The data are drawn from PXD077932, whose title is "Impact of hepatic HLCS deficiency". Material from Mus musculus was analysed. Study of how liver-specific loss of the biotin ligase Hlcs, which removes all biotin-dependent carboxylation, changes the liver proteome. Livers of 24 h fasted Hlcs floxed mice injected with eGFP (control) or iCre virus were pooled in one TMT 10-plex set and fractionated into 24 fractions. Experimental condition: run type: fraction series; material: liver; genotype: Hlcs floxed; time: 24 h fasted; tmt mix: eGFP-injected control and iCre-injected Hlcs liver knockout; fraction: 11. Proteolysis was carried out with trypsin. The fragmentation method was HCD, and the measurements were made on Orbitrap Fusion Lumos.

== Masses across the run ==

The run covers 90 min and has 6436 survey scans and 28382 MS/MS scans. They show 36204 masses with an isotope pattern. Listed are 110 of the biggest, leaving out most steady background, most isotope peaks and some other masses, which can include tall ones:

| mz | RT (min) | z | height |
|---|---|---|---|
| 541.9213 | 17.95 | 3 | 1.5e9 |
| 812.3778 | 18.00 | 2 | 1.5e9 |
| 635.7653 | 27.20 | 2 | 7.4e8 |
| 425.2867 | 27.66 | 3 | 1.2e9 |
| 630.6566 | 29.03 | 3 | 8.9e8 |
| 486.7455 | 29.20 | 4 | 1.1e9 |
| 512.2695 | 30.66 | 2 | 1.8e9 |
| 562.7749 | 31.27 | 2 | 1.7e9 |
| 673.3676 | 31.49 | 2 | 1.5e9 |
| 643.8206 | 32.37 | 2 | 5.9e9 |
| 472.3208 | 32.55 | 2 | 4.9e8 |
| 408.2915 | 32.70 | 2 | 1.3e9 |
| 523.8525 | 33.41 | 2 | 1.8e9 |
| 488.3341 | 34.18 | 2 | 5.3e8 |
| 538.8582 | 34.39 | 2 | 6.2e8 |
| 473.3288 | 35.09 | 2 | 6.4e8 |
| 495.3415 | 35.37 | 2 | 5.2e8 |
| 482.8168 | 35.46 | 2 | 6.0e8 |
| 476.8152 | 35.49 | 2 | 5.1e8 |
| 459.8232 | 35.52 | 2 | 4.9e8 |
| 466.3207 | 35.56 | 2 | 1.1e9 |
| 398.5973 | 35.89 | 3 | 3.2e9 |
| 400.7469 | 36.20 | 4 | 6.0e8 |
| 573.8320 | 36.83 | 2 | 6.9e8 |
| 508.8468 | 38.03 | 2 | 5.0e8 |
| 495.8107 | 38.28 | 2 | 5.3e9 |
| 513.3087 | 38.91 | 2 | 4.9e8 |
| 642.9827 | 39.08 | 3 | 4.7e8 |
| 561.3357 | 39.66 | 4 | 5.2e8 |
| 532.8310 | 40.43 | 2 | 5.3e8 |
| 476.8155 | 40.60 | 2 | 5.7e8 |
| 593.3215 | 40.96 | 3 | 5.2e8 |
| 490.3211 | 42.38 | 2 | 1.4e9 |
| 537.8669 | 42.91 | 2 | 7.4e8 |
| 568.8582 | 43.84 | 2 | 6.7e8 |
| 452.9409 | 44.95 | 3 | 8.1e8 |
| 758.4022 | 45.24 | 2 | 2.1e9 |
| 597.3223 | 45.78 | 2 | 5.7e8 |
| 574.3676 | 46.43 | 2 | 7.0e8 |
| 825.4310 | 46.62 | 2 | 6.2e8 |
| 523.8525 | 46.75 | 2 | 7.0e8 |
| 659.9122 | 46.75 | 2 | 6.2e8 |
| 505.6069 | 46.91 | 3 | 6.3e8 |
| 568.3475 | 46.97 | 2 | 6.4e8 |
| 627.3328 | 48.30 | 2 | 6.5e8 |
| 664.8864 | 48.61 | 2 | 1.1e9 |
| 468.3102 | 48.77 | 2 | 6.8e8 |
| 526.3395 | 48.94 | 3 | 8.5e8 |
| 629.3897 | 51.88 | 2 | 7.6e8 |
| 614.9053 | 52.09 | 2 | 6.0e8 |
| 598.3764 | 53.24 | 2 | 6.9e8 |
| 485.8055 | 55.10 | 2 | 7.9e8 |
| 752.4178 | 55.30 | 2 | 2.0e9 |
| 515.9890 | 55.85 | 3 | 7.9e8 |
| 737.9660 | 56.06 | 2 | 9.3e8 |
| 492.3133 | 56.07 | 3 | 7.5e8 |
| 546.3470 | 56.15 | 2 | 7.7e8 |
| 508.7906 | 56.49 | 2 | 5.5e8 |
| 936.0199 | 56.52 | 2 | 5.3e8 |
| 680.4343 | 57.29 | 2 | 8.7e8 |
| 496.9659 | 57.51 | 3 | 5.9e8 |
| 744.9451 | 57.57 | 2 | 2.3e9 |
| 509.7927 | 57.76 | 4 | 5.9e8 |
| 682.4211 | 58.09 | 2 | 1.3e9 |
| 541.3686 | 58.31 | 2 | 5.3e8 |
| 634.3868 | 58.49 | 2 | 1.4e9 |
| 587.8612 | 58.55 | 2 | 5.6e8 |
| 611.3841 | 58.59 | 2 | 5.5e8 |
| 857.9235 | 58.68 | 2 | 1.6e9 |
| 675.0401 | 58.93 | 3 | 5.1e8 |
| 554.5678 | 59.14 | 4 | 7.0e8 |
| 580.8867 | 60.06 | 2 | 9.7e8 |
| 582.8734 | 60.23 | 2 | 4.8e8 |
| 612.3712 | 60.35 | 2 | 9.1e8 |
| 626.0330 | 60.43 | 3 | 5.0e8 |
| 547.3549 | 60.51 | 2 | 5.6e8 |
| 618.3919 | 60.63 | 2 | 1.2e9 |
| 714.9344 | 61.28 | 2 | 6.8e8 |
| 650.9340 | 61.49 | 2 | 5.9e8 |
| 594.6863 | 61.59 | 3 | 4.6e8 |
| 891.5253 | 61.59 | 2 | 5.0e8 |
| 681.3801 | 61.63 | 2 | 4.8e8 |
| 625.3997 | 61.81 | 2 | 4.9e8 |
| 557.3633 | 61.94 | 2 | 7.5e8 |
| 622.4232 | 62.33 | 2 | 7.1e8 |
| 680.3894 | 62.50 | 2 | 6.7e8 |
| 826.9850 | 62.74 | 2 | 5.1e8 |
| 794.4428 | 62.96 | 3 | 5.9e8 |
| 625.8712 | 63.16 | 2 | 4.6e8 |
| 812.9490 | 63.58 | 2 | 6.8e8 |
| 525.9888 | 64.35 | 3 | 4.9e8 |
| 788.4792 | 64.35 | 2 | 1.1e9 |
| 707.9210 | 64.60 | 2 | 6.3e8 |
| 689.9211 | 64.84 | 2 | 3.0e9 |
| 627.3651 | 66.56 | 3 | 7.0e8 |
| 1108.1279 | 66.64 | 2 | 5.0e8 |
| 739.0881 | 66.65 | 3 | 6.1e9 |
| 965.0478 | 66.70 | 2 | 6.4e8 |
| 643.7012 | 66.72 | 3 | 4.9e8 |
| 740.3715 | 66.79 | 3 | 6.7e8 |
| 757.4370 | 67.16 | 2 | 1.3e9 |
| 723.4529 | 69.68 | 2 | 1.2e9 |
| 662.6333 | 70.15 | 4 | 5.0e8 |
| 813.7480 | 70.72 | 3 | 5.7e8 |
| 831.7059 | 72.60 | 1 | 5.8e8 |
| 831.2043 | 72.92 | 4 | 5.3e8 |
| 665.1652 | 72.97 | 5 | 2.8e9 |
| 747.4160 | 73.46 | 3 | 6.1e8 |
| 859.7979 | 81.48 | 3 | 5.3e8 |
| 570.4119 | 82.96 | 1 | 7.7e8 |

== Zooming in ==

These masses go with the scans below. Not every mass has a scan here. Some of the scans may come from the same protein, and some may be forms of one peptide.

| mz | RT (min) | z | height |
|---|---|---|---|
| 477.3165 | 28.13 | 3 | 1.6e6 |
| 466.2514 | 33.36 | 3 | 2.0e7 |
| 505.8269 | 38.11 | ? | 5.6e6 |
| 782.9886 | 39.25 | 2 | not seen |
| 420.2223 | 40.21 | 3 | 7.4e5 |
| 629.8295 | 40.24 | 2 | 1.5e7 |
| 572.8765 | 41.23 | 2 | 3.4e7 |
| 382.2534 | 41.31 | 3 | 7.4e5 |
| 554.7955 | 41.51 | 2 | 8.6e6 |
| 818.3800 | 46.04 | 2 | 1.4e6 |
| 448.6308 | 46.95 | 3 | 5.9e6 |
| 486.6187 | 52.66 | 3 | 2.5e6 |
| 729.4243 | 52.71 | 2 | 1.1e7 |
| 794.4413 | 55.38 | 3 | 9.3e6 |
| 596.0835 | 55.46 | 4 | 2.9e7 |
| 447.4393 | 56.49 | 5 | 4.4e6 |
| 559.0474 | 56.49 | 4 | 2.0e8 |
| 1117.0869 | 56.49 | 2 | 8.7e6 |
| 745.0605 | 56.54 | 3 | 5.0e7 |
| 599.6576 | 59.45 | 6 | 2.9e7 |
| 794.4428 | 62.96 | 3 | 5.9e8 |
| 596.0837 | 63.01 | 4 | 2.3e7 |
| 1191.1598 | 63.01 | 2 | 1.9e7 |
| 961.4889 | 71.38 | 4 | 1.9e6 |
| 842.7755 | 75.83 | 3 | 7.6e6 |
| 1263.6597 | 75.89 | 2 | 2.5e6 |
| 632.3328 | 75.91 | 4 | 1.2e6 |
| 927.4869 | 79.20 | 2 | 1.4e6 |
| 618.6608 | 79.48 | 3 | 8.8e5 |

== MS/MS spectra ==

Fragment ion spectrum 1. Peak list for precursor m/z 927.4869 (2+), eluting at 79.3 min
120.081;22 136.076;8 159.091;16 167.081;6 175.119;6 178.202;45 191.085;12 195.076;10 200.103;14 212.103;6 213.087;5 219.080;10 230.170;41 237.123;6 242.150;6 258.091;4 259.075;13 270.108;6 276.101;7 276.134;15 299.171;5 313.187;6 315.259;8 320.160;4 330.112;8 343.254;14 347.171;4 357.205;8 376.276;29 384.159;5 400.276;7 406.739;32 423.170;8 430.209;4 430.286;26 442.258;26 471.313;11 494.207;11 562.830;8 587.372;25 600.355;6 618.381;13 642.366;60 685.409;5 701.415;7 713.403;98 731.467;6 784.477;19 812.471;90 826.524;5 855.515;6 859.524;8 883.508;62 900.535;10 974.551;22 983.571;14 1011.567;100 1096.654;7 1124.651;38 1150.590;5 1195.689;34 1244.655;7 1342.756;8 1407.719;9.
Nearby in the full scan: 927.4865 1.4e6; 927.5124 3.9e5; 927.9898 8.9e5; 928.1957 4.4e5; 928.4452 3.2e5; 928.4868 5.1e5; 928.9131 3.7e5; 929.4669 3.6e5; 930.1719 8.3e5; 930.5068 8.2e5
Top candidate: [TMT6plex]-LSPDAVAQLAFQM[Oxidation]AF, 99%
Protein: Carnitine O-palmitoyltransferase 2, mitochondrial (Cpt2, P52825)
Assignments: 1011.567 is b8 | 713.403 is b5 | 812.471 is b6 | 883.508 is b7 | 642.366 is b4 | 230.170 is tag ion | 1124.651 is b9 | 1195.689 is b10 | 430.286 is b2 | 120.081 is immonium F | 784.477 is a6 | 276.134 is int(FQ) | 200.103 is int(AQ) | 343.254 is b1 | 983.571 is a8 | 191.085 is int(M[Oxidation]A-CO) | 494.207 is y4-H2O | 219.080 is int(M[Oxidation]A) | 315.259 is a1 | 423.170 is int(FQM[Oxidation]) | 1342.756 is b11 | 1096.654 is a9 | 276.101 is int(QM[Oxidation]) | 313.187 is int(AQL) | 242.150 is int(QL) | 855.515 is a7 | 237.123 is y2 | 299.171 is int(VAQ) | 384.159 is y3 | 685.409 is a5 | 213.087 is int(PD) | 320.160 is y3-CH4SO | 347.171 is int(AFQ)

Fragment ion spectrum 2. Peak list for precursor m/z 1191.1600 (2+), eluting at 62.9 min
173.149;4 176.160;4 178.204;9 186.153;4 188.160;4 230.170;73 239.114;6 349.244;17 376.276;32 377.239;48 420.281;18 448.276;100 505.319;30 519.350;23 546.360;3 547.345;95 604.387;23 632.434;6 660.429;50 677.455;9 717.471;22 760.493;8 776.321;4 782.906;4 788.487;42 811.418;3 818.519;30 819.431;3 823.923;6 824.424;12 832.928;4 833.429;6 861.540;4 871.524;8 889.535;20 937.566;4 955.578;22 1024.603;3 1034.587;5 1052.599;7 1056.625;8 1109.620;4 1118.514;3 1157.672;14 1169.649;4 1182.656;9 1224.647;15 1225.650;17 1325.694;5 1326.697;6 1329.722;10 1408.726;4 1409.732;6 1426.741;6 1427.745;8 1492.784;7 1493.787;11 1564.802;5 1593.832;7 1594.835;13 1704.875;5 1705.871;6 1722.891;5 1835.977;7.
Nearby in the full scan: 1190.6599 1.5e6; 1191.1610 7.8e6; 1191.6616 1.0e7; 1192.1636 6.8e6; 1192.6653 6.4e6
Top candidate: [TMT6plex]-FAVLQTYGDTTHTLVEK[TMT6plex], 99%
Protein: 4-hydroxyphenylpyruvate dioxygenase (Hpd, P49429)
Assignments: 448.276 is b2 | 547.345 is b3 | 230.170 is tag ion | 660.429 is b4 | 377.239 is b1 | 788.487 is b5 | 376.276 is y1 | 505.319 is y2 | 818.519 is y5 | 604.387 is y3 | 519.350 is a3 | 717.471 is y4 | 955.578 is y6 | 889.535 is b6 | 420.281 is a2 | 1225.650 is b9 isotope | 349.244 is a1 | 1224.647 is b9 | 1157.672 is y8 | 1594.835 is y12 isotope | 1493.787 is y11 isotope | 1329.722 is y10 | 1182.656 is precursor-NH3++ | 1427.745 is b11 isotope | 1056.625 is y7 | 760.493 is a5 | 871.524 is b6-H2O | 1593.832 is y12 | 1052.599 is b7 | 1492.784 is y11 | 1409.732 is b11-H2O isotope | 1426.741 is b11 | 833.429 is b13++ isotope | 632.434 is a4 | 823.923 is b13-H2O++ | 1705.871 is y13-NH3 isotope | 239.114 is int(TH) | 1326.697 is b10 isotope | 1325.694 is b10 | 1034.587 is b7-H2O | 1704.875 is y13-NH3 | 861.540 is a6 | 1408.726 is b11-H2O | 1109.620 is b8 | 832.928 is b13++ | 937.566 is y6-H2O | 1024.603 is a7

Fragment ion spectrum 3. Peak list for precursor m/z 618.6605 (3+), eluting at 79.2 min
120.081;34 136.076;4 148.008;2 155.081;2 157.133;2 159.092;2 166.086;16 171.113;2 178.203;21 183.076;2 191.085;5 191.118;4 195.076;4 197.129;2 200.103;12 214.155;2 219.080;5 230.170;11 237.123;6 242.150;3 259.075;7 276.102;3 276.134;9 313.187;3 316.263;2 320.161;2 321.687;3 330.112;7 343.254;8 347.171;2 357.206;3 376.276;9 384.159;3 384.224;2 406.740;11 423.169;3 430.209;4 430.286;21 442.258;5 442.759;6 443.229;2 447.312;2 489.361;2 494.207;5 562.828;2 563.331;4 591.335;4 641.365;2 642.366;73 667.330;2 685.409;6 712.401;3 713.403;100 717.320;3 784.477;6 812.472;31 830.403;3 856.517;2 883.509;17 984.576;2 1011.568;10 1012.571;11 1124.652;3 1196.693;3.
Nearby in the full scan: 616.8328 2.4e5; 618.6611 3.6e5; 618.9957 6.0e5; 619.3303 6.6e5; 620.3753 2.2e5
Same neutral mass as scan 1, in a different charge state and at about the same time. The peaks in common include scan 1's b4, b5, b6, b7, b8, b9, y2 and y3.
Top candidate: [TMT6plex]-LSPDAVAQLAFQM[Oxidation]AF, 99%
Protein: Carnitine O-palmitoyltransferase 2, mitochondrial (Cpt2, P52825)
Assignments: 713.403 is b5 | 642.366 is b4 | 120.081 is immonium F | 812.472 is b6 | 430.286 is b2 | 883.509 is b7 | 166.086 is y1 | 200.103 is int(AQ) | 1012.571 is b8 isotope | 230.170 is tag ion | 1011.568 is b8 | 276.134 is int(FQ) | 343.254 is b1 | 685.409 is a5 | 237.123 is y2 | 784.477 is a6 | 494.207 is y4-H2O | 219.080 is int(M[Oxidation]A) | 191.085 is int(M[Oxidation]A-CO) | 423.169 is int(FQM[Oxidation]) | 313.187 is int(AQL) | 384.159 is y3 | 276.102 is int(QM[Oxidation]) | 1124.652 is b9 | 242.150 is int(QL) | 320.161 is y3-CH4SO | 214.155 is int(QL-CO) | 347.171 is int(AFQ) | 171.113 is int(AV) | 384.224 is int(AQLA)

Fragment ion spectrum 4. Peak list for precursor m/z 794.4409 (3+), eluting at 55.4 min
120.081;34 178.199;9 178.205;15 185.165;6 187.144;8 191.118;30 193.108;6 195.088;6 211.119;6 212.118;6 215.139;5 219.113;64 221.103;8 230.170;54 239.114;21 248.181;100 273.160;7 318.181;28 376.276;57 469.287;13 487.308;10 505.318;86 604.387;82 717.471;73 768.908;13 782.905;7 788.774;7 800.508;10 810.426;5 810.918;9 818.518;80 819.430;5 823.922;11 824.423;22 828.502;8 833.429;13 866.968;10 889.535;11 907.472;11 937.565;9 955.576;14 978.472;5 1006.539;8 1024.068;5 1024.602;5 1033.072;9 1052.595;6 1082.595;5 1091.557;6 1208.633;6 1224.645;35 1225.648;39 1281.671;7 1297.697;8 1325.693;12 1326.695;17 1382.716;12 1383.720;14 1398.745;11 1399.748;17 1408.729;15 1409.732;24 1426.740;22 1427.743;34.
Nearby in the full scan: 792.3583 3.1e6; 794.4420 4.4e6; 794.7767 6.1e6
The same neutral mass as scan 2, in a different charge state, but 8 min earlier. The peaks in common include that scan's b10, b11, y1, y2, y3, y4, y5 and y6.
Top candidate: [TMT6plex]-FAVLQTYGDTTHTLVEK[TMT6plex], 99%
Protein: 4-hydroxyphenylpyruvate dioxygenase (Hpd, P49429)
Assignments: 505.318 is y2 | 604.387 is y3 | 818.518 is y5 | 717.471 is y4 | 376.276 is y1 | 230.170 is tag ion | 1225.648 is b9 isotope | 1224.645 is b9 | 120.081 is immonium F | 1427.743 is b11 isotope | 1409.732 is b11-H2O isotope | 1426.740 is b11 | 824.423 is b13-H2O++ isotope | 239.114 is int(TH) | 1326.695 is b10 isotope | 1399.748 is a11 isotope | 1408.729 is b11-H2O | 955.576 is y6 | 469.287 is y6-H2O++ | 1325.693 is b10 | 1398.745 is a11 | 823.922 is b13-H2O++ | 889.535 is b6 | 487.308 is y2-H2O | 800.508 is y5-H2O | 937.565 is y6-H2O | 221.103 is int(TH-H2O) | 1297.697 is a10 | 187.144 is int(TL-CO) | 788.774 is precursor-NH3+++ | 1052.595 is b7 | 211.119 is int(TH-CO) | 215.139 is int(TL) | 1024.602 is a7

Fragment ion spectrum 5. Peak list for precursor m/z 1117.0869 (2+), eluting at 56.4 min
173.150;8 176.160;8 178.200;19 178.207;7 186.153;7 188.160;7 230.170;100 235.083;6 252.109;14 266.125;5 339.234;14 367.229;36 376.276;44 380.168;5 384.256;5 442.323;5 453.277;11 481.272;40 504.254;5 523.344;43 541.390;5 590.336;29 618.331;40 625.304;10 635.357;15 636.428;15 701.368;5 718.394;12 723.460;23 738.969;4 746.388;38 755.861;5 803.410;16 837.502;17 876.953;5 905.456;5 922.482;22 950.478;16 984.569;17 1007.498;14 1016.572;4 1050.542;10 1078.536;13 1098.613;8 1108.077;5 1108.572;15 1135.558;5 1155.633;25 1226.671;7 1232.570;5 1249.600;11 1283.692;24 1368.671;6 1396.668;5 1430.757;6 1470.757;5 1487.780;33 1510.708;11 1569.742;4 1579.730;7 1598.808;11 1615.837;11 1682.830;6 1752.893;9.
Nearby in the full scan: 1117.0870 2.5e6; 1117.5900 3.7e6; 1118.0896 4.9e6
Top candidate: [TMT6plex]-HNHQGFGAGNFNSLFK[TMT6plex], 99%
Protein: 4-hydroxyphenylpyruvate dioxygenase (Hpd, P49429)
Assignments: 230.170 is tag ion | 376.276 is y1 | 523.344 is y2 | 481.272 is b2 | 618.331 is b3 | 746.388 is b4 | 367.229 is b1 | 1487.780 is y12 | 590.336 is a3 | 1155.633 is y8 | 1283.692 is y10 | 723.460 is y4 | 922.482 is a6 | 984.569 is y6 | 837.502 is y5 | 950.478 is b6 | 803.410 is b5 | 636.428 is y3 | 1108.572 is precursor-NH3++ | 252.109 is int(NH) | 1007.498 is b7 | 339.234 is a1 | 1078.536 is b8 | 718.394 is a4 | 1249.600 is b10 | 453.277 is a2 | 1510.708 is b12 | 1615.837 is y13 | 1598.808 is y13-NH3 | 625.304 is b10++ | 1050.542 is a8 | 1752.893 is y14 | 1098.613 is y7 | 1226.671 is y9 | 1579.730 is b13-H2O | 1430.757 is y11 | 1368.671 is a11 | 1135.558 is b9 | 876.953 is y14++ | 1108.077 is precursor-H2O++ | 266.125 is int(HQ) | 1232.570 is b10-NH3 | 380.168 is int(NHQ) | 1470.757 is y12-NH3 | 755.861 is b12++ | 1396.668 is b11

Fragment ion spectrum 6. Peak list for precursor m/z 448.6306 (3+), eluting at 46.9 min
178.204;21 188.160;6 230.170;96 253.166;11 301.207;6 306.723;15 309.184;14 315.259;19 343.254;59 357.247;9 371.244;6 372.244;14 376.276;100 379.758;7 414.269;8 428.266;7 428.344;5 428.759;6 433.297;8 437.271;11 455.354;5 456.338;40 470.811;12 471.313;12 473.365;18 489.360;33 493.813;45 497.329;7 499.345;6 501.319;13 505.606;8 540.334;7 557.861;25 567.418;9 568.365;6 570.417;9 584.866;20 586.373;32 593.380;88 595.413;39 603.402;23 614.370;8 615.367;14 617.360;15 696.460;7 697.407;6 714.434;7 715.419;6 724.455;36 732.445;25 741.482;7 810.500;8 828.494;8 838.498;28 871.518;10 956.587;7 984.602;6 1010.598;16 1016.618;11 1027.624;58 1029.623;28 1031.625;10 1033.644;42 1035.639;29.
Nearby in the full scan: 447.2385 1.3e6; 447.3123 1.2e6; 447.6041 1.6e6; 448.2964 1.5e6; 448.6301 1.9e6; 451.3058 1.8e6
Top candidate: [TMT6plex]-LLRENLK[TMT6plex], 99%
Protein: 4-hydroxyphenylpyruvate dioxygenase (Hpd, P49429) (or a close relative)
Assignments: 376.276 is y1 | 230.170 is tag ion | 343.254 is b1 | 456.338 is b2 | 595.413 is b3-NH3 | 724.455 is b4-NH3 | 489.360 is y2 | 586.373 is y3-NH3 | 838.498 is b5-NH3 | 732.445 is y4 | 603.402 is y3 | 315.259 is a1 | 306.723 is b3++ | 501.319 is y6++ | 871.518 is y5-NH3 | 428.266 is b5++ | 714.434 is y4-H2O | 741.482 is b4 | 371.244 is b4++ | 984.602 is y6-NH3 | 715.419 is y4-NH3 | 428.344 is a2

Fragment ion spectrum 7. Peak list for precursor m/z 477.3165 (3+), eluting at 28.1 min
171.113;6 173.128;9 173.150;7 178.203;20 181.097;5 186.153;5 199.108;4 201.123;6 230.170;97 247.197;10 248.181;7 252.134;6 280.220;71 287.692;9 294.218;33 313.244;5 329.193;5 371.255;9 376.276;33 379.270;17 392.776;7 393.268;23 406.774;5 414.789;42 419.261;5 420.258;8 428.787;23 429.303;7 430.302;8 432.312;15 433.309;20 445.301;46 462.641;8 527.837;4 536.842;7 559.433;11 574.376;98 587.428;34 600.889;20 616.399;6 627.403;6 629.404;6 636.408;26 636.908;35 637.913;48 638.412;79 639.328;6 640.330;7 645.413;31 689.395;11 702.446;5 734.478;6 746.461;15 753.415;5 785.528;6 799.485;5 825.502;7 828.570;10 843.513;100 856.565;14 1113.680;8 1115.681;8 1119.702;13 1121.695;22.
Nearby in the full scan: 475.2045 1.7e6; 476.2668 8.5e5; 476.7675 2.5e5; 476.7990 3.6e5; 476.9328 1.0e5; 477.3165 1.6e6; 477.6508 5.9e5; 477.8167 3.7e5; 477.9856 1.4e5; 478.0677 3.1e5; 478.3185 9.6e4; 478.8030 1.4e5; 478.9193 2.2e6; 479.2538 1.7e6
Top candidate: [TMT6plex]-K[TMT6plex]PTAPTK[TMT6plex], 99%
Protein: CD2-associated protein (Cd2ap, Q9JLQ0)
Assignments: 843.513 is y6 | 574.376 is y3 | 230.170 is tag ion | 587.428 is b1 | 294.218 is b1++ | 376.276 is y1 | 645.413 is y4 | 393.268 is b3++ | 428.787 is b4++ | 746.461 is y5 | 856.565 is b4 | 559.433 is a1 | 828.570 is a4 | 287.692 is y3++ | 825.502 is y6-H2O | 785.528 is b3 | 627.403 is y4-H2O | 527.837 is b6++

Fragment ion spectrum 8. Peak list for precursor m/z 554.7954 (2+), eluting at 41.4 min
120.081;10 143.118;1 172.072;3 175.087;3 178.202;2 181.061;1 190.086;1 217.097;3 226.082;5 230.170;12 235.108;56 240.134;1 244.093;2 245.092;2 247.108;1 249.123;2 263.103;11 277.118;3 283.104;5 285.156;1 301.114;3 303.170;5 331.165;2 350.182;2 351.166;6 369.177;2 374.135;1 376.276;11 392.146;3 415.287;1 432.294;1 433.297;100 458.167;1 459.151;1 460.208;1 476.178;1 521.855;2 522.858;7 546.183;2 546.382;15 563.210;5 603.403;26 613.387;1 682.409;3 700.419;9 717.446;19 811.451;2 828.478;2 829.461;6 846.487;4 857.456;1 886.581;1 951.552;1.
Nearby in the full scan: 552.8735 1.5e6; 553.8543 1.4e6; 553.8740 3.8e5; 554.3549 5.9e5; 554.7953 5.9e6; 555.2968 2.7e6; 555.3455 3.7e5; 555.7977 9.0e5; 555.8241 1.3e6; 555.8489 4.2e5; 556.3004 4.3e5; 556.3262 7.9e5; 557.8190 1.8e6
Top candidate: DFENGIGK[TMT6plex], 99%
Protein: Carnitine O-palmitoyltransferase 2, mitochondrial (Cpt2, P52825)
Assignments: 433.297 is y2 | 235.108 is a2 | 603.403 is y4 | 717.446 is y5 | 546.382 is y3 | 230.170 is tag ion | 376.276 is y1 | 263.103 is b2 | 120.081 is immonium F | 700.419 is y5-NH3 | 829.461 is y6-NH3 | 283.104 is int(ENG-H2O) | 563.210 is b5 | 226.082 is int(EN-H2O) | 846.487 is y6 | 172.072 is int(NG) | 301.114 is int(ENG) | 392.146 is b3 | 277.118 is int(FE) | 828.478 is y6-H2O | 249.123 is int(FE-CO) | 244.093 is int(EN) | 245.092 is b2-H2O | 546.183 is b5-NH3 | 374.135 is b3-H2O | 285.156 is int(NGI) | 415.287 is y2-H2O

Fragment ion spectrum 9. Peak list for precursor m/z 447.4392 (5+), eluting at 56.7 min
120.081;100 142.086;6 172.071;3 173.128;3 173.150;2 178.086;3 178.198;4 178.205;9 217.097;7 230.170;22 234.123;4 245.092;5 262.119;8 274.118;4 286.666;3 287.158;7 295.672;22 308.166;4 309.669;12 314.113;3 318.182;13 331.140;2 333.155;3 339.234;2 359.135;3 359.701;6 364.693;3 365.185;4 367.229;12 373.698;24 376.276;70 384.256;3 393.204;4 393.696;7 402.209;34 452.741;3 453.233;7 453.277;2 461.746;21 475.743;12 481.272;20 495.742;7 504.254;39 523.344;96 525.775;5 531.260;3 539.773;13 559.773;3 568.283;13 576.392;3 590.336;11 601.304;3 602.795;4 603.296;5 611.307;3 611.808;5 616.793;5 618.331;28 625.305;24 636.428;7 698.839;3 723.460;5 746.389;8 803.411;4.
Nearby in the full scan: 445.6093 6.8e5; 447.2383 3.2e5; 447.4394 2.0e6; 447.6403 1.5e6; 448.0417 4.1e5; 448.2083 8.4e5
The same neutral mass as scan 5, in a different charge state and at about the same time. The peaks in common include scan 5's b3, b4, b5, b10++, y1, y2, y3 and y4.
Top candidate: [TMT6plex]-HNHQGFGAGNFNSLFK[TMT6plex], 99%
Protein: 4-hydroxyphenylpyruvate dioxygenase (Hpd, P49429)
Assignments: 120.081 is immonium F | 523.344 is y2 | 376.276 is y1 | 504.254 is b7++ | 402.209 is b5++ | 618.331 is b3 | 625.305 is b10++ | 373.698 is b4++ | 230.170 is tag ion | 481.272 is b2 | 539.773 is b8++ | 568.283 is b9++ | 475.743 is b6++ | 309.669 is b3++ | 367.229 is b1 | 590.336 is a3 | 262.119 is int(NF) | 746.389 is b4 | 636.428 is y3 | 495.742 is b7-NH3++ | 393.696 is b5-NH3++ | 616.793 is b10-NH3++ | 723.460 is y4 | 234.123 is int(NF-CO) | 803.411 is b5 | 393.204 is b5-H2O++ | 365.185 is b4-NH3++ | 601.304 is b3-NH3 | 172.071 is int(GN) | 333.155 is int(QGF) | 698.839 is b11++ | 364.693 is b4-H2O++ | 531.260 is b8-NH3++ | 559.773 is b9-NH3++ | 453.277 is a2 | 339.234 is a1

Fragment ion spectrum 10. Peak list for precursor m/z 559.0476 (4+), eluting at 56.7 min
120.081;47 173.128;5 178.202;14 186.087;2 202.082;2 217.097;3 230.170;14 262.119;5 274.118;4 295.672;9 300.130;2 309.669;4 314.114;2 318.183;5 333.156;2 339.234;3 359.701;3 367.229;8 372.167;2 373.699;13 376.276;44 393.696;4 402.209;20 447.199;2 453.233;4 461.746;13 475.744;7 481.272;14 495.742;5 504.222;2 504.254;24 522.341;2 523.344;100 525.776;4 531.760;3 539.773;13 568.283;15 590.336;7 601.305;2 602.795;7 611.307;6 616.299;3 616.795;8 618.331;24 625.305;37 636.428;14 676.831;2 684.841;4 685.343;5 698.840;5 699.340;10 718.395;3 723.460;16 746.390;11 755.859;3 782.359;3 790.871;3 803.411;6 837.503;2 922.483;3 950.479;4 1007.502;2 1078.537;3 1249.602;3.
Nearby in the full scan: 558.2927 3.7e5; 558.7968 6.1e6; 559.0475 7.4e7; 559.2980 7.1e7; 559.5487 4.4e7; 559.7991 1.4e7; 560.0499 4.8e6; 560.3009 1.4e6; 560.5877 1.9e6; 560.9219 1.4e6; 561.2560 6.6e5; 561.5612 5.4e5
Same neutral mass as scan 9, at another charge and at about the same time. Shared peaks include scan 9's b8++, b9++, b10++, b11++, y1, y2, y3 and y4.
Top candidate: [TMT6plex]-HNHQGFGAGNFNSLFK[TMT6plex], 99%
Protein: 4-hydroxyphenylpyruvate dioxygenase (Hpd, P49429)
Assignments: 523.344 is y2 | 120.081 is immonium F | 376.276 is y1 | 625.305 is b10++ | 618.331 is b3 | 504.254 is b7++ | 402.209 is b5++ | 723.460 is y4 | 568.283 is b9++ | 230.170 is tag ion | 481.272 is b2 | 636.428 is y3 | 539.773 is b8++ | 373.699 is b4++ | 746.390 is b4 | 367.229 is b1 | 616.795 is b10-NH3++ | 590.336 is a3 | 475.744 is b6++ | 803.411 is b5 | 262.119 is int(NF) | 495.742 is b7-NH3++ | 698.840 is b11++ | 309.669 is b3++ | 393.696 is b5-NH3++ | 950.479 is b6 | 1249.602 is b10 | 616.299 is b10-H2O++ | 718.395 is a4 | 755.859 is b12++ | 922.483 is a6 | 790.871 is b13-NH3++ | 1078.537 is b8 | 339.234 is a1 | 837.503 is y5 | 186.087 is int(QG) | 202.082 is int(NS) | 1007.502 is b7 | 333.156 is int(QGF) | 300.130 is int(GAGN) | 601.305 is b3-NH3

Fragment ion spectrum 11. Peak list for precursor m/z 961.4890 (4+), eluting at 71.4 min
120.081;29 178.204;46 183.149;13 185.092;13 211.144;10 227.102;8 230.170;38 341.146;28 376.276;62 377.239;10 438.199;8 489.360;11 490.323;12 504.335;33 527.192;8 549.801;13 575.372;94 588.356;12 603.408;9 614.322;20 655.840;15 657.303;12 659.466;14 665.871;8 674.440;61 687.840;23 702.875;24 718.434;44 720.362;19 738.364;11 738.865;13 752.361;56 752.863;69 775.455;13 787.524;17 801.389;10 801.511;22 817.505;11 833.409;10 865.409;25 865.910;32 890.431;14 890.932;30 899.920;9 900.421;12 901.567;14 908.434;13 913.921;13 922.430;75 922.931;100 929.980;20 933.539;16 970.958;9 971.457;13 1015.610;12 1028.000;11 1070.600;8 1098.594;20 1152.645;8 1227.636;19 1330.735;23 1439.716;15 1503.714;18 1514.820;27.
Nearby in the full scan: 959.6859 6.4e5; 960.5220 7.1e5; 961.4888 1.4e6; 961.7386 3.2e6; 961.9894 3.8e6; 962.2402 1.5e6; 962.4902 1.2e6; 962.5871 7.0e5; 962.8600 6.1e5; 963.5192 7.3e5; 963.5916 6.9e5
Top candidate: [TMT6plex]-FILDGWHEM[Oxidation]EPENPLFQPSPSMNNLVAQK[TMT6plex], 99%
Protein: Hydroxyacyl-coenzyme A dehydrogenase, mitochondrial (Hadh, Q61425)
Assignments: 922.931 is b13++ isotope | 575.372 is y3 | 922.430 is b13++ | 752.863 is b10++ isotope | 376.276 is y1 | 674.440 is y4 | 752.361 is b10++ | 718.434 is b4 | 230.170 is tag ion | 504.335 is y2 | 865.910 is b12++ isotope | 120.081 is immonium F | 341.146 is int(PEN) | 1514.820 is y12 | 865.409 is b12++ | 687.840 is b9++ | 1330.735 is y10 | 614.322 is b8++ | 1098.594 is b7 | 1227.636 is b8 | 1503.714 is b10 | 787.524 is y5 | 1439.716 is b10-CH4SO | 901.567 is y6 | 971.457 is b14++ isotope | 549.801 is b7++ | 183.149 is int(PL-CO) | 775.455 is b5 | 913.921 is b13-NH3++ | 185.092 is int(PS) | 1015.610 is y7 | 490.323 is b2 | 657.303 is int(PSMNNL) | 211.144 is int(PL) | 377.239 is b1 | 970.958 is b14++ | 603.408 is b3 | 665.871 is y10++ | 227.102 is int(EP) | 1070.600 is a7 | 438.199 is int(PENP)

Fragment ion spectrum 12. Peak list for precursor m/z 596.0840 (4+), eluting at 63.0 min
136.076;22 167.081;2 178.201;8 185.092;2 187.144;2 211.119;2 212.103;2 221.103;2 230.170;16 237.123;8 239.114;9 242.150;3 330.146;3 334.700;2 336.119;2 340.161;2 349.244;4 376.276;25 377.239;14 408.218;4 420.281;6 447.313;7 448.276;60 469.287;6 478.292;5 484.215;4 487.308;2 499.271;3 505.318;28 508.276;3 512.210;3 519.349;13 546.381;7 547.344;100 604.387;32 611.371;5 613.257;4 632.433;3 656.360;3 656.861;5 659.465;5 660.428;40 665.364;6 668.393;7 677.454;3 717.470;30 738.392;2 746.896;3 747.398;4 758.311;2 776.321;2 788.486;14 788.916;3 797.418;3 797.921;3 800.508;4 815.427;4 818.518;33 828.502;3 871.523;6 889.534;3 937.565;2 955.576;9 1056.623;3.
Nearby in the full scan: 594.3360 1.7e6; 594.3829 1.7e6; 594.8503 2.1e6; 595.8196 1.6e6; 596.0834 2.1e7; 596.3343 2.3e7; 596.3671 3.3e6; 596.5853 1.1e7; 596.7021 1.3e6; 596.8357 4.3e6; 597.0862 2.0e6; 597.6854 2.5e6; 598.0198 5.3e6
The same neutral mass as scan 2, at another charge and at about the same time. Shared peaks include scan 2's b6, y1, y2, y3, y4, y5, y6 and y7.
Top candidate: [TMT6plex]-FAVLQTYGDTTHTLVEK[TMT6plex], 99%
Protein: 4-hydroxyphenylpyruvate dioxygenase (Hpd, P49429)
Assignments: 547.344 is b3 | 448.276 is b2 | 660.428 is b4 | 818.518 is y5 | 604.387 is y3 | 717.470 is y4 | 505.318 is y2 | 376.276 is y1 | 136.076 is immonium Y | 230.170 is tag ion | 788.486 is b5 | 377.239 is b1 | 519.349 is a3 | 955.576 is y6 | 239.114 is int(TH) | 469.287 is y6-H2O++ | 871.523 is b6-H2O | 420.281 is a2 | 665.364 is y10++ | 478.292 is y6++ | 747.398 is y11++ isotope | 800.508 is y5-H2O | 349.244 is a1 | 797.921 is y12++ isotope | 242.150 is int(LQ) | 889.534 is b6 | 797.418 is y12++ | 746.896 is y11++ | 1056.623 is y7 | 632.433 is a4 | 656.360 is y10-H2O++ | 487.308 is y2-H2O | 340.161 is int(TTH) | 937.565 is y6-H2O | 336.119 is int(YGD) | 221.103 is int(TH-H2O) | 211.119 is int(TH-CO)

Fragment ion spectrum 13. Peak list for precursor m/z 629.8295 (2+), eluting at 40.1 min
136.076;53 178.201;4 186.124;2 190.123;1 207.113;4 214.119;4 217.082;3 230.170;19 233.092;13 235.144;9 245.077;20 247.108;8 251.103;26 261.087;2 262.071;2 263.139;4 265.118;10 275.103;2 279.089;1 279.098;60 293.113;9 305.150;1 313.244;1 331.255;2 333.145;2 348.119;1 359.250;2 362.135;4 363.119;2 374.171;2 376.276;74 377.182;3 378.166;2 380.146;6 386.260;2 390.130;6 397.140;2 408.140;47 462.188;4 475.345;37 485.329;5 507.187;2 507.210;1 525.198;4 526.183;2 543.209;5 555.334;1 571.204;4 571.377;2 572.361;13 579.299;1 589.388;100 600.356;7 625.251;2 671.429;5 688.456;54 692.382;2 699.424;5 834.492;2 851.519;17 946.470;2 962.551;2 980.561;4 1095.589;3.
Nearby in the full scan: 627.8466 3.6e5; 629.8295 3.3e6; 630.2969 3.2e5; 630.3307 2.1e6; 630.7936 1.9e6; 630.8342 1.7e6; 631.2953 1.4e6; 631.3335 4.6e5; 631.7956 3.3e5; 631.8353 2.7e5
Top candidate: YDEYVNVK[TMT6plex], 99%
Protein: Programmed cell death 6-interacting protein (Pdcd6ip, Q9WU78)
Assignments: 589.388 is y3 | 376.276 is y1 | 279.098 is b2 | 688.456 is y4 | 136.076 is immonium Y | 408.140 is b3 | 475.345 is y2 | 251.103 is a2 | 245.077 is int(DE) | 230.170 is tag ion | 851.519 is y5 | 572.361 is y3-NH3 | 265.118 is int(EY-CO) | 293.113 is int(EY) | 235.144 is int(YV-CO) | 380.146 is a3 | 390.130 is b3-H2O | 671.429 is y4-NH3 | 543.209 is a4 | 214.119 is int(VN) | 980.561 is y6 | 263.139 is int(YV) | 571.204 is b4 | 1095.589 is y7 | 217.082 is int(DE-CO) | 377.182 is int(YVN) | 186.124 is int(VN-CO) | 834.492 is y5-NH3 | 962.551 is y6-H2O | 571.377 is y3-H2O | 275.103 is int(EY-H2O) | 261.087 is b2-H2O | 359.250 is y1-NH3 | 507.210 is int(DEYV)

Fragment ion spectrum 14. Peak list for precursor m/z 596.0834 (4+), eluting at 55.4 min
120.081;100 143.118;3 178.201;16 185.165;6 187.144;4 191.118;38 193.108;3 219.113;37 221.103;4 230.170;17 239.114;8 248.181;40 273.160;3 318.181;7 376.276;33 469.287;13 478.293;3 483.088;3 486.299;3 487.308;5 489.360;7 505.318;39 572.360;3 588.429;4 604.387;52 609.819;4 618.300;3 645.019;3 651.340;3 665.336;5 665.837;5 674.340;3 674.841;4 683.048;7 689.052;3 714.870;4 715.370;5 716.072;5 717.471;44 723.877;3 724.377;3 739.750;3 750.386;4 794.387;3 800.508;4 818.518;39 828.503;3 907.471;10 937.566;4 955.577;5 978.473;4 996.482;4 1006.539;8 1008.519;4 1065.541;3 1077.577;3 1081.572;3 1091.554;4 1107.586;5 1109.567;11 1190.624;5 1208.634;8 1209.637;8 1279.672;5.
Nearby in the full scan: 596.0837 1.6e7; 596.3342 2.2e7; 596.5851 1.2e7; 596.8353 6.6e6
Same neutral mass as scan 2, at another charge, but 8 min earlier. The peaks in common include scan 2's y1, y2, y3, y4, y5 and y6.
Top candidate: [TMT6plex]-FAVLQTYGDTTHTLVEK[TMT6plex], 90%
Protein: 4-hydroxyphenylpyruvate dioxygenase (Hpd, P49429)
Assignments: 120.081 is immonium F | 604.387 is y3 | 717.471 is y4 | 818.518 is y5 | 505.318 is y2 | 376.276 is y1 | 230.170 is tag ion | 469.287 is y6-H2O++ | 239.114 is int(TH) | 955.577 is y6 | 487.308 is y2-H2O | 800.508 is y5-H2O | 937.566 is y6-H2O | 221.103 is int(TH-H2O) | 478.293 is y6++

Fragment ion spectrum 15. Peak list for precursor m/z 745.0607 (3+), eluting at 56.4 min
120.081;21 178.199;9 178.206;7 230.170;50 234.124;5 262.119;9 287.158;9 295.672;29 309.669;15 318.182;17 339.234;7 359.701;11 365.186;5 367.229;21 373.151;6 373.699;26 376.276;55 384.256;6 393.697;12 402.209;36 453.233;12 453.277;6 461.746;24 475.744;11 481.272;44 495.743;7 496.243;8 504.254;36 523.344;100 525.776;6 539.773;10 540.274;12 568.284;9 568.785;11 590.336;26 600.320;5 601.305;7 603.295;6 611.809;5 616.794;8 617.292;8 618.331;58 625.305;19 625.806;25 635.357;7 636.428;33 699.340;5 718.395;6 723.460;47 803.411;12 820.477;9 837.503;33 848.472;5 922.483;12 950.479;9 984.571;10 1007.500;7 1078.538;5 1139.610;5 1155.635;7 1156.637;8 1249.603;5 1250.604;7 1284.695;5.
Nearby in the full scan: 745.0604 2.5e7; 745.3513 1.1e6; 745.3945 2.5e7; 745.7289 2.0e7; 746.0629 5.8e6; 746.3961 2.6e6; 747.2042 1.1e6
The same neutral mass as scan 9, at another charge and at about the same time. Recurring here: scan 9's b7++, b8++, b9++, b10++, y1, y2, y3 and y4.
Top candidate: [TMT6plex]-HNHQGFGAGNFNSLFK[TMT6plex], 99%
Protein: 4-hydroxyphenylpyruvate dioxygenase (Hpd, P49429)
Assignments: 523.344 is y2 | 618.331 is b3 | 376.276 is y1 | 230.170 is tag ion | 723.460 is y4 | 481.272 is b2 | 402.209 is b5++ | 504.254 is b7++ | 837.503 is y5 | 636.428 is y3 | 590.336 is a3 | 373.699 is b4++ | 625.806 is b10++ isotope | 367.229 is b1 | 120.081 is immonium F | 625.305 is b10++ | 309.669 is b3++ | 803.411 is b5 | 540.274 is b8++ isotope | 922.483 is a6 | 393.697 is b5-NH3++ | 475.744 is b6++ | 568.785 is b9++ isotope | 984.571 is y6 | 539.773 is b8++ | 820.477 is y5-NH3 | 262.119 is int(NF) | 568.284 is b9++ | 950.479 is b6 | 496.243 is b7-NH3++ isotope | 617.292 is b10-NH3++ isotope | 616.794 is b10-NH3++ | 1156.637 is y8 isotope | 339.234 is a1 | 495.743 is b7-NH3++ | 1250.604 is b10 isotope | 1007.500 is b7 | 1155.635 is y8 | 601.305 is b3-NH3 | 453.277 is a2 | 1249.603 is b10 | 365.186 is b4-NH3++ | 1078.538 is b8 | 600.320 is b3-H2O | 234.124 is int(NF-CO)

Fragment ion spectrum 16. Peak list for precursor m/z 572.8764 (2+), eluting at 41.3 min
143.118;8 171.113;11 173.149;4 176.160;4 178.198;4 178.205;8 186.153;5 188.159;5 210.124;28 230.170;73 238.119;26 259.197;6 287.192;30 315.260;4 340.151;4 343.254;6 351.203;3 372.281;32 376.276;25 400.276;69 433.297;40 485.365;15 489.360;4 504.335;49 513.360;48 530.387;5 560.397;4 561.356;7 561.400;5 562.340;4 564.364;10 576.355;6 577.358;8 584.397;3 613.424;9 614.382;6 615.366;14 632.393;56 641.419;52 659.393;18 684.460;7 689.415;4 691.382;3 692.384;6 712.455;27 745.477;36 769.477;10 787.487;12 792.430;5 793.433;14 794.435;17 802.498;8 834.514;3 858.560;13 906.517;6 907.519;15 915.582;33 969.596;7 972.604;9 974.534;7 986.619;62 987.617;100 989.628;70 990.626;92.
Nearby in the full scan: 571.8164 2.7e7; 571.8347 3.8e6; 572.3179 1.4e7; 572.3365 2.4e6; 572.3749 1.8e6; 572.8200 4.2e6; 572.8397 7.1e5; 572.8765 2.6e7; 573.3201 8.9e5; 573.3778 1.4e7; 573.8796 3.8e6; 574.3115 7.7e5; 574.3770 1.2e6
Top candidate: [TMT6plex]-GLIQAGK[TMT6plex], 99%
Protein: Pyrroline-5-carboxylate reductase 3 (Pycr3, Q9DCC4)
Assignments: 230.170 is tag ion | 400.276 is b2 | 632.393 is y4 | 641.419 is b4 | 504.335 is y3 | 513.360 is b3 | 433.297 is y2 | 745.477 is y5 | 372.281 is a2 | 287.192 is b1 | 712.455 is b5 | 376.276 is y1 | 485.365 is a3 | 615.366 is y4-NH3 | 858.560 is y6 | 769.477 is b6 | 564.364 is precursor-NH3++ | 613.424 is a4 | 684.460 is a5 | 614.382 is y4-H2O | 259.197 is a1

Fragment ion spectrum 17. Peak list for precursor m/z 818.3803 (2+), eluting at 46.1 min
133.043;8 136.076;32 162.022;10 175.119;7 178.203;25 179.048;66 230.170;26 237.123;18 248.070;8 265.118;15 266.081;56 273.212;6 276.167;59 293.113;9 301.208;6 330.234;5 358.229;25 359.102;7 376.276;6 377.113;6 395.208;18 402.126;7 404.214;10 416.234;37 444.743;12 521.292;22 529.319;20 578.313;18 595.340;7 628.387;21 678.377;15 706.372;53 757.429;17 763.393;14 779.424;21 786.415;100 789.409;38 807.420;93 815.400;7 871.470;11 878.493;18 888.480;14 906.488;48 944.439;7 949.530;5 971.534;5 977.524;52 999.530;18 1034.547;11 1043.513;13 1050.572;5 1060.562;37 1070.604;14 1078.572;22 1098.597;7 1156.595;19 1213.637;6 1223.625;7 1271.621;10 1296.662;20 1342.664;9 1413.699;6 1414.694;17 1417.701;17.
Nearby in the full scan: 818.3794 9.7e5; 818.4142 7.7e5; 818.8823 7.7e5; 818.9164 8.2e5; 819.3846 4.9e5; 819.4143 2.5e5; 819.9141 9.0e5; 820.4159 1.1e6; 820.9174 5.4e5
Top candidate: [TMT6plex]-QYGQTVATYESC[Carbamidomethyl], 99%
Protein: Carnitine O-palmitoyltransferase 2, mitochondrial (Cpt2, P52825)
Assignments: 807.420 is b5 | 179.048 is y1 | 266.081 is y2 | 706.372 is b4 | 977.524 is b7 | 906.488 is b6 | 789.409 is b5-H2O | 1060.562 is b8-H2O | 136.076 is immonium Y | 230.170 is tag ion | 358.229 is b1 | 1078.572 is b8 | 521.292 is b2 | 779.424 is a5 | 237.123 is int(TY-CO) | 878.493 is a6 | 578.313 is b3 | 678.377 is a4 | 265.118 is int(TY) | 888.480 is b6-H2O | 293.113 is int(YE) | 133.043 is immonium C(cam) | 248.070 is y2-H2O | 1223.625 is b9-H2O | 377.113 is y3-H2O | 949.530 is a7 | 330.234 is a1 | 1050.572 is a8

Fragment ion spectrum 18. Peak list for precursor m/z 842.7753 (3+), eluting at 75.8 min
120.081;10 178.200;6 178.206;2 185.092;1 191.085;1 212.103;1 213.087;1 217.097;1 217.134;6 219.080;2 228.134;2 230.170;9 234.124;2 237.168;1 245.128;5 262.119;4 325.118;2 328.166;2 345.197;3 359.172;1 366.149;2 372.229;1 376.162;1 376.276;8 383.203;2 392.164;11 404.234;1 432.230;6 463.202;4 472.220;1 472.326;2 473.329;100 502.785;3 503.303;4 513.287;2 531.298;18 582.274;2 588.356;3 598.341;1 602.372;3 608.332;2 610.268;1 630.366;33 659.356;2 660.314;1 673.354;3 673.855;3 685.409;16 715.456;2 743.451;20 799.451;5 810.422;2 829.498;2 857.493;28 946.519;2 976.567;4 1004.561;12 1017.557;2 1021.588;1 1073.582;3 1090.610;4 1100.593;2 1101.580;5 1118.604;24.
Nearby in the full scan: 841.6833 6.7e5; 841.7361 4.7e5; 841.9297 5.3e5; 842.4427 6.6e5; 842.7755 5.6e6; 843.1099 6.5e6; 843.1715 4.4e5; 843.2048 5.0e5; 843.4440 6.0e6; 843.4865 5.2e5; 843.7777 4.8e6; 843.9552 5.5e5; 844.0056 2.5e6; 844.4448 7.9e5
Top candidate: [TMT6plex]-DSVVLNFNPFM[Oxidation]AFNPDPK[TMT6plex], 99%
Protein: Carnitine O-palmitoyltransferase 2, mitochondrial (Cpt2, P52825)
Assignments: 473.329 is y2 | 630.366 is b4 | 857.493 is b6 | 1118.604 is b8 | 743.451 is b5 | 531.298 is b3 | 685.409 is y4 | 1004.561 is b7 | 392.164 is int(PFM[Oxidation]) | 120.081 is immonium F | 230.170 is tag ion | 376.276 is y1 | 432.230 is b2 | 217.134 is int(PF-CO) | 245.128 is int(PF) | 1101.580 is b8-NH3 | 799.451 is y5 | 976.567 is a7 | 503.303 is a3 | 463.202 is int(PFM[Oxidation]A) | 262.119 is int(NF) | 1090.610 is a8 | 345.197 is b1 | 588.356 is y3 | 602.372 is a4 | 228.134 is int(LN) | 829.498 is a6 | 946.519 is y6 | 715.456 is a5 | 1017.557 is y7 | 1100.593 is b8-H2O | 366.149 is int(FM[Oxidation]A) | 219.080 is int(M[Oxidation]A) | 513.287 is b3-H2O | 234.124 is int(NF-CO) | 213.087 is int(PD) | 404.234 is a2 | 376.162 is int(NFN) | 359.172 is int(FNP) | 237.168 is y2++ | 191.085 is int(M[Oxidation]A-CO) | 212.103 is int(NP) | 185.092 is int(PD-CO) | 610.268 is int(PFM[Oxidation]AF)

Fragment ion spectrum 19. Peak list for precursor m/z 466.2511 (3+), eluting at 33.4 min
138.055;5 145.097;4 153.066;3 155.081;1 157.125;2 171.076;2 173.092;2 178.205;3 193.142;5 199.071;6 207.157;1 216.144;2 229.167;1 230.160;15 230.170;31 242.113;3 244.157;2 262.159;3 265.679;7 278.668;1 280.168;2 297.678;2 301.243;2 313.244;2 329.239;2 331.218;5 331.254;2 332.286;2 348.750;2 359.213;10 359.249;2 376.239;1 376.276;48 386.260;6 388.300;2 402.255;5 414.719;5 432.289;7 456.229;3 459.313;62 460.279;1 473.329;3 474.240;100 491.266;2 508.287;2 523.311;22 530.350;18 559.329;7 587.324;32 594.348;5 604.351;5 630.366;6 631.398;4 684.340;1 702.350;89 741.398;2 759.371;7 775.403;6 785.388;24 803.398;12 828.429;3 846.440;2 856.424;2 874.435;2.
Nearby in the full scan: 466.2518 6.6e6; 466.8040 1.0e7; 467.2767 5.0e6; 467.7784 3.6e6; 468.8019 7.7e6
Top candidate: [TMT6plex]-EDIDTAM[Oxidation]K[TMT6plex], 99%
Protein: Hydroxyacyl-coenzyme A dehydrogenase, mitochondrial (Hadh, Q61425)
Assignments: 474.240 is b2 | 702.350 is b4 | 459.313 is y2-CH4SO | 376.276 is y1 | 587.324 is b3 | 230.170 is tag ion | 785.388 is b5-H2O | 523.311 is y2 | 530.350 is y3-CH4SO | 230.160 is y2-CH4SO++ | 803.398 is b5 | 359.213 is b1 | 559.329 is a3 | 265.679 is y3-CH4SO++ | 775.403 is a5 | 594.348 is y3 | 331.218 is a1 | 145.097 is int(TA-CO) | 631.398 is y4-CH4SO | 262.159 is y2++ | 456.229 is b2-H2O | 874.435 is b6 | 856.424 is b6-H2O | 297.678 is y3++ | 846.440 is a6 | 173.092 is int(TA) | 359.249 is y1-NH3 | 684.340 is b4-H2O | 155.081 is int(TA-H2O)

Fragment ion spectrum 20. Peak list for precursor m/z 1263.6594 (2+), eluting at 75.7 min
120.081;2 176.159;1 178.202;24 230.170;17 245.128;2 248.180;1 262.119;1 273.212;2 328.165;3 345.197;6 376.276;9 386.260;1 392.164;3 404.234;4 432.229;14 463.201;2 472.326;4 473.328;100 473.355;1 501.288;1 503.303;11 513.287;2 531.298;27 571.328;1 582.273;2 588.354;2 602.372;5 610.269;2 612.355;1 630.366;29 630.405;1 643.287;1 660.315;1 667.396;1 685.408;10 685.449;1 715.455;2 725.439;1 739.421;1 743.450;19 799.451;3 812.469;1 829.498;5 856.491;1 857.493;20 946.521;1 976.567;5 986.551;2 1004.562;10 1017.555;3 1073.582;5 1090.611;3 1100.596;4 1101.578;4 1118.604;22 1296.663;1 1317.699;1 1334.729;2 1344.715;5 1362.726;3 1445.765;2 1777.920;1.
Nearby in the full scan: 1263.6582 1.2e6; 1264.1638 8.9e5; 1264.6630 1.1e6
Same neutral mass as scan 18, in a different charge state and at about the same time. The peaks in common include that scan's b8, y1, y2, y3, y4, y5, y6 and y7.
Top candidate: [TMT6plex]-DSVVLNFNPFM[Oxidation]AFNPDPK[TMT6plex], 99%
Protein: Carnitine O-palmitoyltransferase 2, mitochondrial (Cpt2, P52825)
Assignments: 473.328 is y2 | 630.366 is b4 | 531.298 is b3 | 1118.604 is b8 | 857.493 is b6 | 743.450 is b5 | 230.170 is tag ion | 432.229 is b2 | 503.303 is a3 | 685.408 is y4 | 1004.562 is b7 | 376.276 is y1 | 345.197 is b1 | 602.372 is a4 | 1344.715 is b10-H2O | 976.567 is a7 | 829.498 is a6 | 1101.578 is b8-NH3 | 1100.596 is b8-H2O | 404.234 is a2 | 1090.611 is a8 | 799.451 is y5 | 392.164 is int(PFM[Oxidation]) | 1017.555 is y7 | 1362.726 is b10 | 715.455 is a5 | 120.081 is immonium F | 1445.765 is b11-CH4SO | 513.287 is b3-H2O | 463.201 is int(PFM[Oxidation]A) | 245.128 is int(PF) | 610.269 is int(PFM[Oxidation]AF) | 1334.729 is a10 | 588.354 is y3 | 986.551 is b7-H2O | 612.355 is b4-H2O | 262.119 is int(NF) | 725.439 is b5-H2O | 571.328 is y3-NH3 | 946.521 is y6 | 1777.920 is b14-CH4SO | 667.396 is y4-H2O

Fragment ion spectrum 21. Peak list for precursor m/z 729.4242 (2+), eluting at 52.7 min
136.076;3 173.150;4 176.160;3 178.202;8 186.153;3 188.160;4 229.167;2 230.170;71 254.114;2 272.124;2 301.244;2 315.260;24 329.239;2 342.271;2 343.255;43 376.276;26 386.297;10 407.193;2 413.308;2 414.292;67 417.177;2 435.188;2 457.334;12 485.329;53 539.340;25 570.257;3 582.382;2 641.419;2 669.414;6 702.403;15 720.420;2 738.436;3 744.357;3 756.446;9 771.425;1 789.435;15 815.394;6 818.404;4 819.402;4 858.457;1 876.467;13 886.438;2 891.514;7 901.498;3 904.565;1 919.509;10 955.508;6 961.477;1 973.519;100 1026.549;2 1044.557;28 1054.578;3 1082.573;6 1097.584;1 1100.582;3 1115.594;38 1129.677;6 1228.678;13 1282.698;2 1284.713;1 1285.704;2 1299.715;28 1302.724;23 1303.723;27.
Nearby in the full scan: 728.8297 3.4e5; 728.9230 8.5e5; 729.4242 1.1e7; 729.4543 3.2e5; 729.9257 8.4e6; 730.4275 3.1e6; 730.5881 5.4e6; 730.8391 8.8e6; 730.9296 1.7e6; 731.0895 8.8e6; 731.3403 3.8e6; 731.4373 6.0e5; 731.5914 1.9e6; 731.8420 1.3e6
Top candidate: [TMT6plex]-LAAPSSYYK[TMT6plex], 99%
Protein: 4-hydroxyphenylpyruvate dioxygenase (Hpd, P49429)
Assignments: 973.519 is y6 | 230.170 is tag ion | 414.292 is b2 | 485.329 is b3 | 343.255 is b1 | 1115.594 is y8 | 1044.557 is y7 | 376.276 is y1 | 539.340 is y2 | 315.260 is a1 | 702.403 is y3 | 789.435 is y4 | 876.467 is y5 | 457.334 is a3 | 919.509 is b7 | 386.297 is a2 | 756.446 is b6 | 891.514 is a7 | 1082.573 is b8 | 669.414 is b5 | 955.508 is y6-H2O | 901.498 is b7-H2O | 738.436 is b6-H2O | 1054.578 is a8 | 136.076 is immonium Y | 720.420 is precursor-H2O++ | 254.114 is int(PSS-H2O) | 1026.549 is y7-H2O | 435.188 is int(PSSY) | 582.382 is b4 | 641.419 is a5 | 272.124 is int(PSS) | 771.425 is y4-H2O | 1097.584 is y8-H2O | 858.457 is y5-H2O

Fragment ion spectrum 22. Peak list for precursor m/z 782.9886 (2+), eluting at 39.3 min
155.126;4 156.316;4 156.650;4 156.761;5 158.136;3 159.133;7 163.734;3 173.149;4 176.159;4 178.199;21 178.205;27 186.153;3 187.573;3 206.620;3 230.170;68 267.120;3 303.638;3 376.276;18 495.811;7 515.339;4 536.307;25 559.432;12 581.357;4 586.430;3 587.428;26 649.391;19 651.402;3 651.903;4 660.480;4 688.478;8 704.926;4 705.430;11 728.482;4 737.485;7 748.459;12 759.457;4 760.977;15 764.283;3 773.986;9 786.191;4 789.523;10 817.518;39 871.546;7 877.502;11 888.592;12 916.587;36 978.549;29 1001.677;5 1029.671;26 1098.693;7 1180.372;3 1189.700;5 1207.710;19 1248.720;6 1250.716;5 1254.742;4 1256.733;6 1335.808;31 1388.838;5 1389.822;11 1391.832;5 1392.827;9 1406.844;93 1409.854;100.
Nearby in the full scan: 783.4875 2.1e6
Top candidate: [TMT6plex]-K[TMT6plex]TEVLC[Carbamidomethyl]K[TMT6plex], 99%
Protein: Carnitine O-palmitoyltransferase 2, mitochondrial (Cpt2, P52825)
Assignments: 230.170 is tag ion | 817.518 is b3 | 916.587 is b4 | 978.549 is y6 | 1029.671 is b5 | 587.428 is b1 | 536.307 is y2 | 649.391 is y3 | 376.276 is y1 | 748.459 is y4 | 559.432 is a1 | 888.592 is a4 | 877.502 is y5 | 789.523 is a3 | 773.986 is precursor-H2O++ | 688.478 is b2 | 1189.700 is b6 | 1001.677 is a5 | 660.480 is a2 | 515.339 is b5++

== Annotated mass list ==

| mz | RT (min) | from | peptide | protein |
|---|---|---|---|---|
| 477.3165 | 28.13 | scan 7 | [TMT6plex]-K[TMT6plex]PTAPTK[TMT6plex] | Cd2ap |
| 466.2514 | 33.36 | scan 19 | [TMT6plex]-EDIDTAM[Oxidation]K[TMT6plex] | Hadh |
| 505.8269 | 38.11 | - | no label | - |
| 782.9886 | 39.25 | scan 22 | [TMT6plex]-K[TMT6plex]TEVLC[Carbamidomethyl]K[TMT6plex] | Cpt2 |
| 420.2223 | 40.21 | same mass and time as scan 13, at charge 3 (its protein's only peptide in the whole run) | YDEYVNVK[TMT6plex] | Pdcd6ip (rests on one peptide) |
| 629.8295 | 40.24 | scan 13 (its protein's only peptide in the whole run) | YDEYVNVK[TMT6plex] | Pdcd6ip (rests on one peptide) |
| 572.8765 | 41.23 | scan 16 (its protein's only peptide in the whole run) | [TMT6plex]-GLIQAGK[TMT6plex] | Pycr3 (rests on one peptide) |
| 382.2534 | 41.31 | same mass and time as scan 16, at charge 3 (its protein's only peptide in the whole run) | [TMT6plex]-GLIQAGK[TMT6plex] | Pycr3 (rests on one peptide) |
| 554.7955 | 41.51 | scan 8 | DFENGIGK[TMT6plex] | Cpt2 |
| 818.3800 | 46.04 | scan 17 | [TMT6plex]-QYGQTVATYESC[Carbamidomethyl] | Cpt2 |
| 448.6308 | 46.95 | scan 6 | [TMT6plex]-LLRENLK[TMT6plex] | Hpd (or a close relative) |
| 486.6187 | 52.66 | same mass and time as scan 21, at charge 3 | [TMT6plex]-LAAPSSYYK[TMT6plex] | Hpd |
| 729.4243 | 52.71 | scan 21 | [TMT6plex]-LAAPSSYYK[TMT6plex] | Hpd |
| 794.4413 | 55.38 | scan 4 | [TMT6plex]-FAVLQTYGDTTHTLVEK[TMT6plex] | Hpd |
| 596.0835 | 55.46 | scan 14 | [TMT6plex]-FAVLQTYGDTTHTLVEK[TMT6plex] | Hpd |
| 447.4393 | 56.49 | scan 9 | [TMT6plex]-HNHQGFGAGNFNSLFK[TMT6plex] | Hpd |
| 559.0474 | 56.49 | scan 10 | [TMT6plex]-HNHQGFGAGNFNSLFK[TMT6plex] | Hpd |
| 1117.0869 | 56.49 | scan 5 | [TMT6plex]-HNHQGFGAGNFNSLFK[TMT6plex] | Hpd |
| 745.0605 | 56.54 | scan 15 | [TMT6plex]-HNHQGFGAGNFNSLFK[TMT6plex] | Hpd |
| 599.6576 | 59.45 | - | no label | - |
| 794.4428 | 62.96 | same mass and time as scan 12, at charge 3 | [TMT6plex]-FAVLQTYGDTTHTLVEK[TMT6plex] | Hpd |
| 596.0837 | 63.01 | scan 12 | [TMT6plex]-FAVLQTYGDTTHTLVEK[TMT6plex] | Hpd |
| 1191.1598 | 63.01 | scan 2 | [TMT6plex]-FAVLQTYGDTTHTLVEK[TMT6plex] | Hpd |
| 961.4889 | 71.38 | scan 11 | [TMT6plex]-FILDGWHEM[Oxidation]EPENPLFQPSPSMNNLVAQK[TMT6plex] | Hadh |
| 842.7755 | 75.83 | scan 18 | [TMT6plex]-DSVVLNFNPFM[Oxidation]AFNPDPK[TMT6plex] | Cpt2 |
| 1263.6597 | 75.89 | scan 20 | [TMT6plex]-DSVVLNFNPFM[Oxidation]AFNPDPK[TMT6plex] | Cpt2 |
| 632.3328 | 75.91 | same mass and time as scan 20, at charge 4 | [TMT6plex]-DSVVLNFNPFM[Oxidation]AFNPDPK[TMT6plex] | Cpt2 |
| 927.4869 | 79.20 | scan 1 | [TMT6plex]-LSPDAVAQLAFQM[Oxidation]AF | Cpt2 |
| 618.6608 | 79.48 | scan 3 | [TMT6plex]-LSPDAVAQLAFQM[Oxidation]AF | Cpt2 |

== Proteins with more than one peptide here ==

- Scans 1, 3, 8, 17, 18, 20 and 22: 5 peptides of Carnitine O-palmitoyltransferase 2, mitochondrial (Cpt2, P52825). These scans cover residues 79-93, 125-142, 461-475 and 478-489 of its 658 residues.
- Scans 2, 4, 5, 6, 9, 10, 12, 14, 15 and 21: 4 peptides of 4-hydroxyphenylpyruvate dioxygenase (Hpd, P49429). These scans cover residues 133-149, 289-304 and 354-369 of its 393 residues. 1 of the peptides could also come from a close relative.
- Scans 11 and 19: 2 peptides of Hydroxyacyl-coenzyme A dehydrogenase, mitochondrial (Hadh, Q61425). These scans cover residues 242-249 and 272-300 of its 314 residues.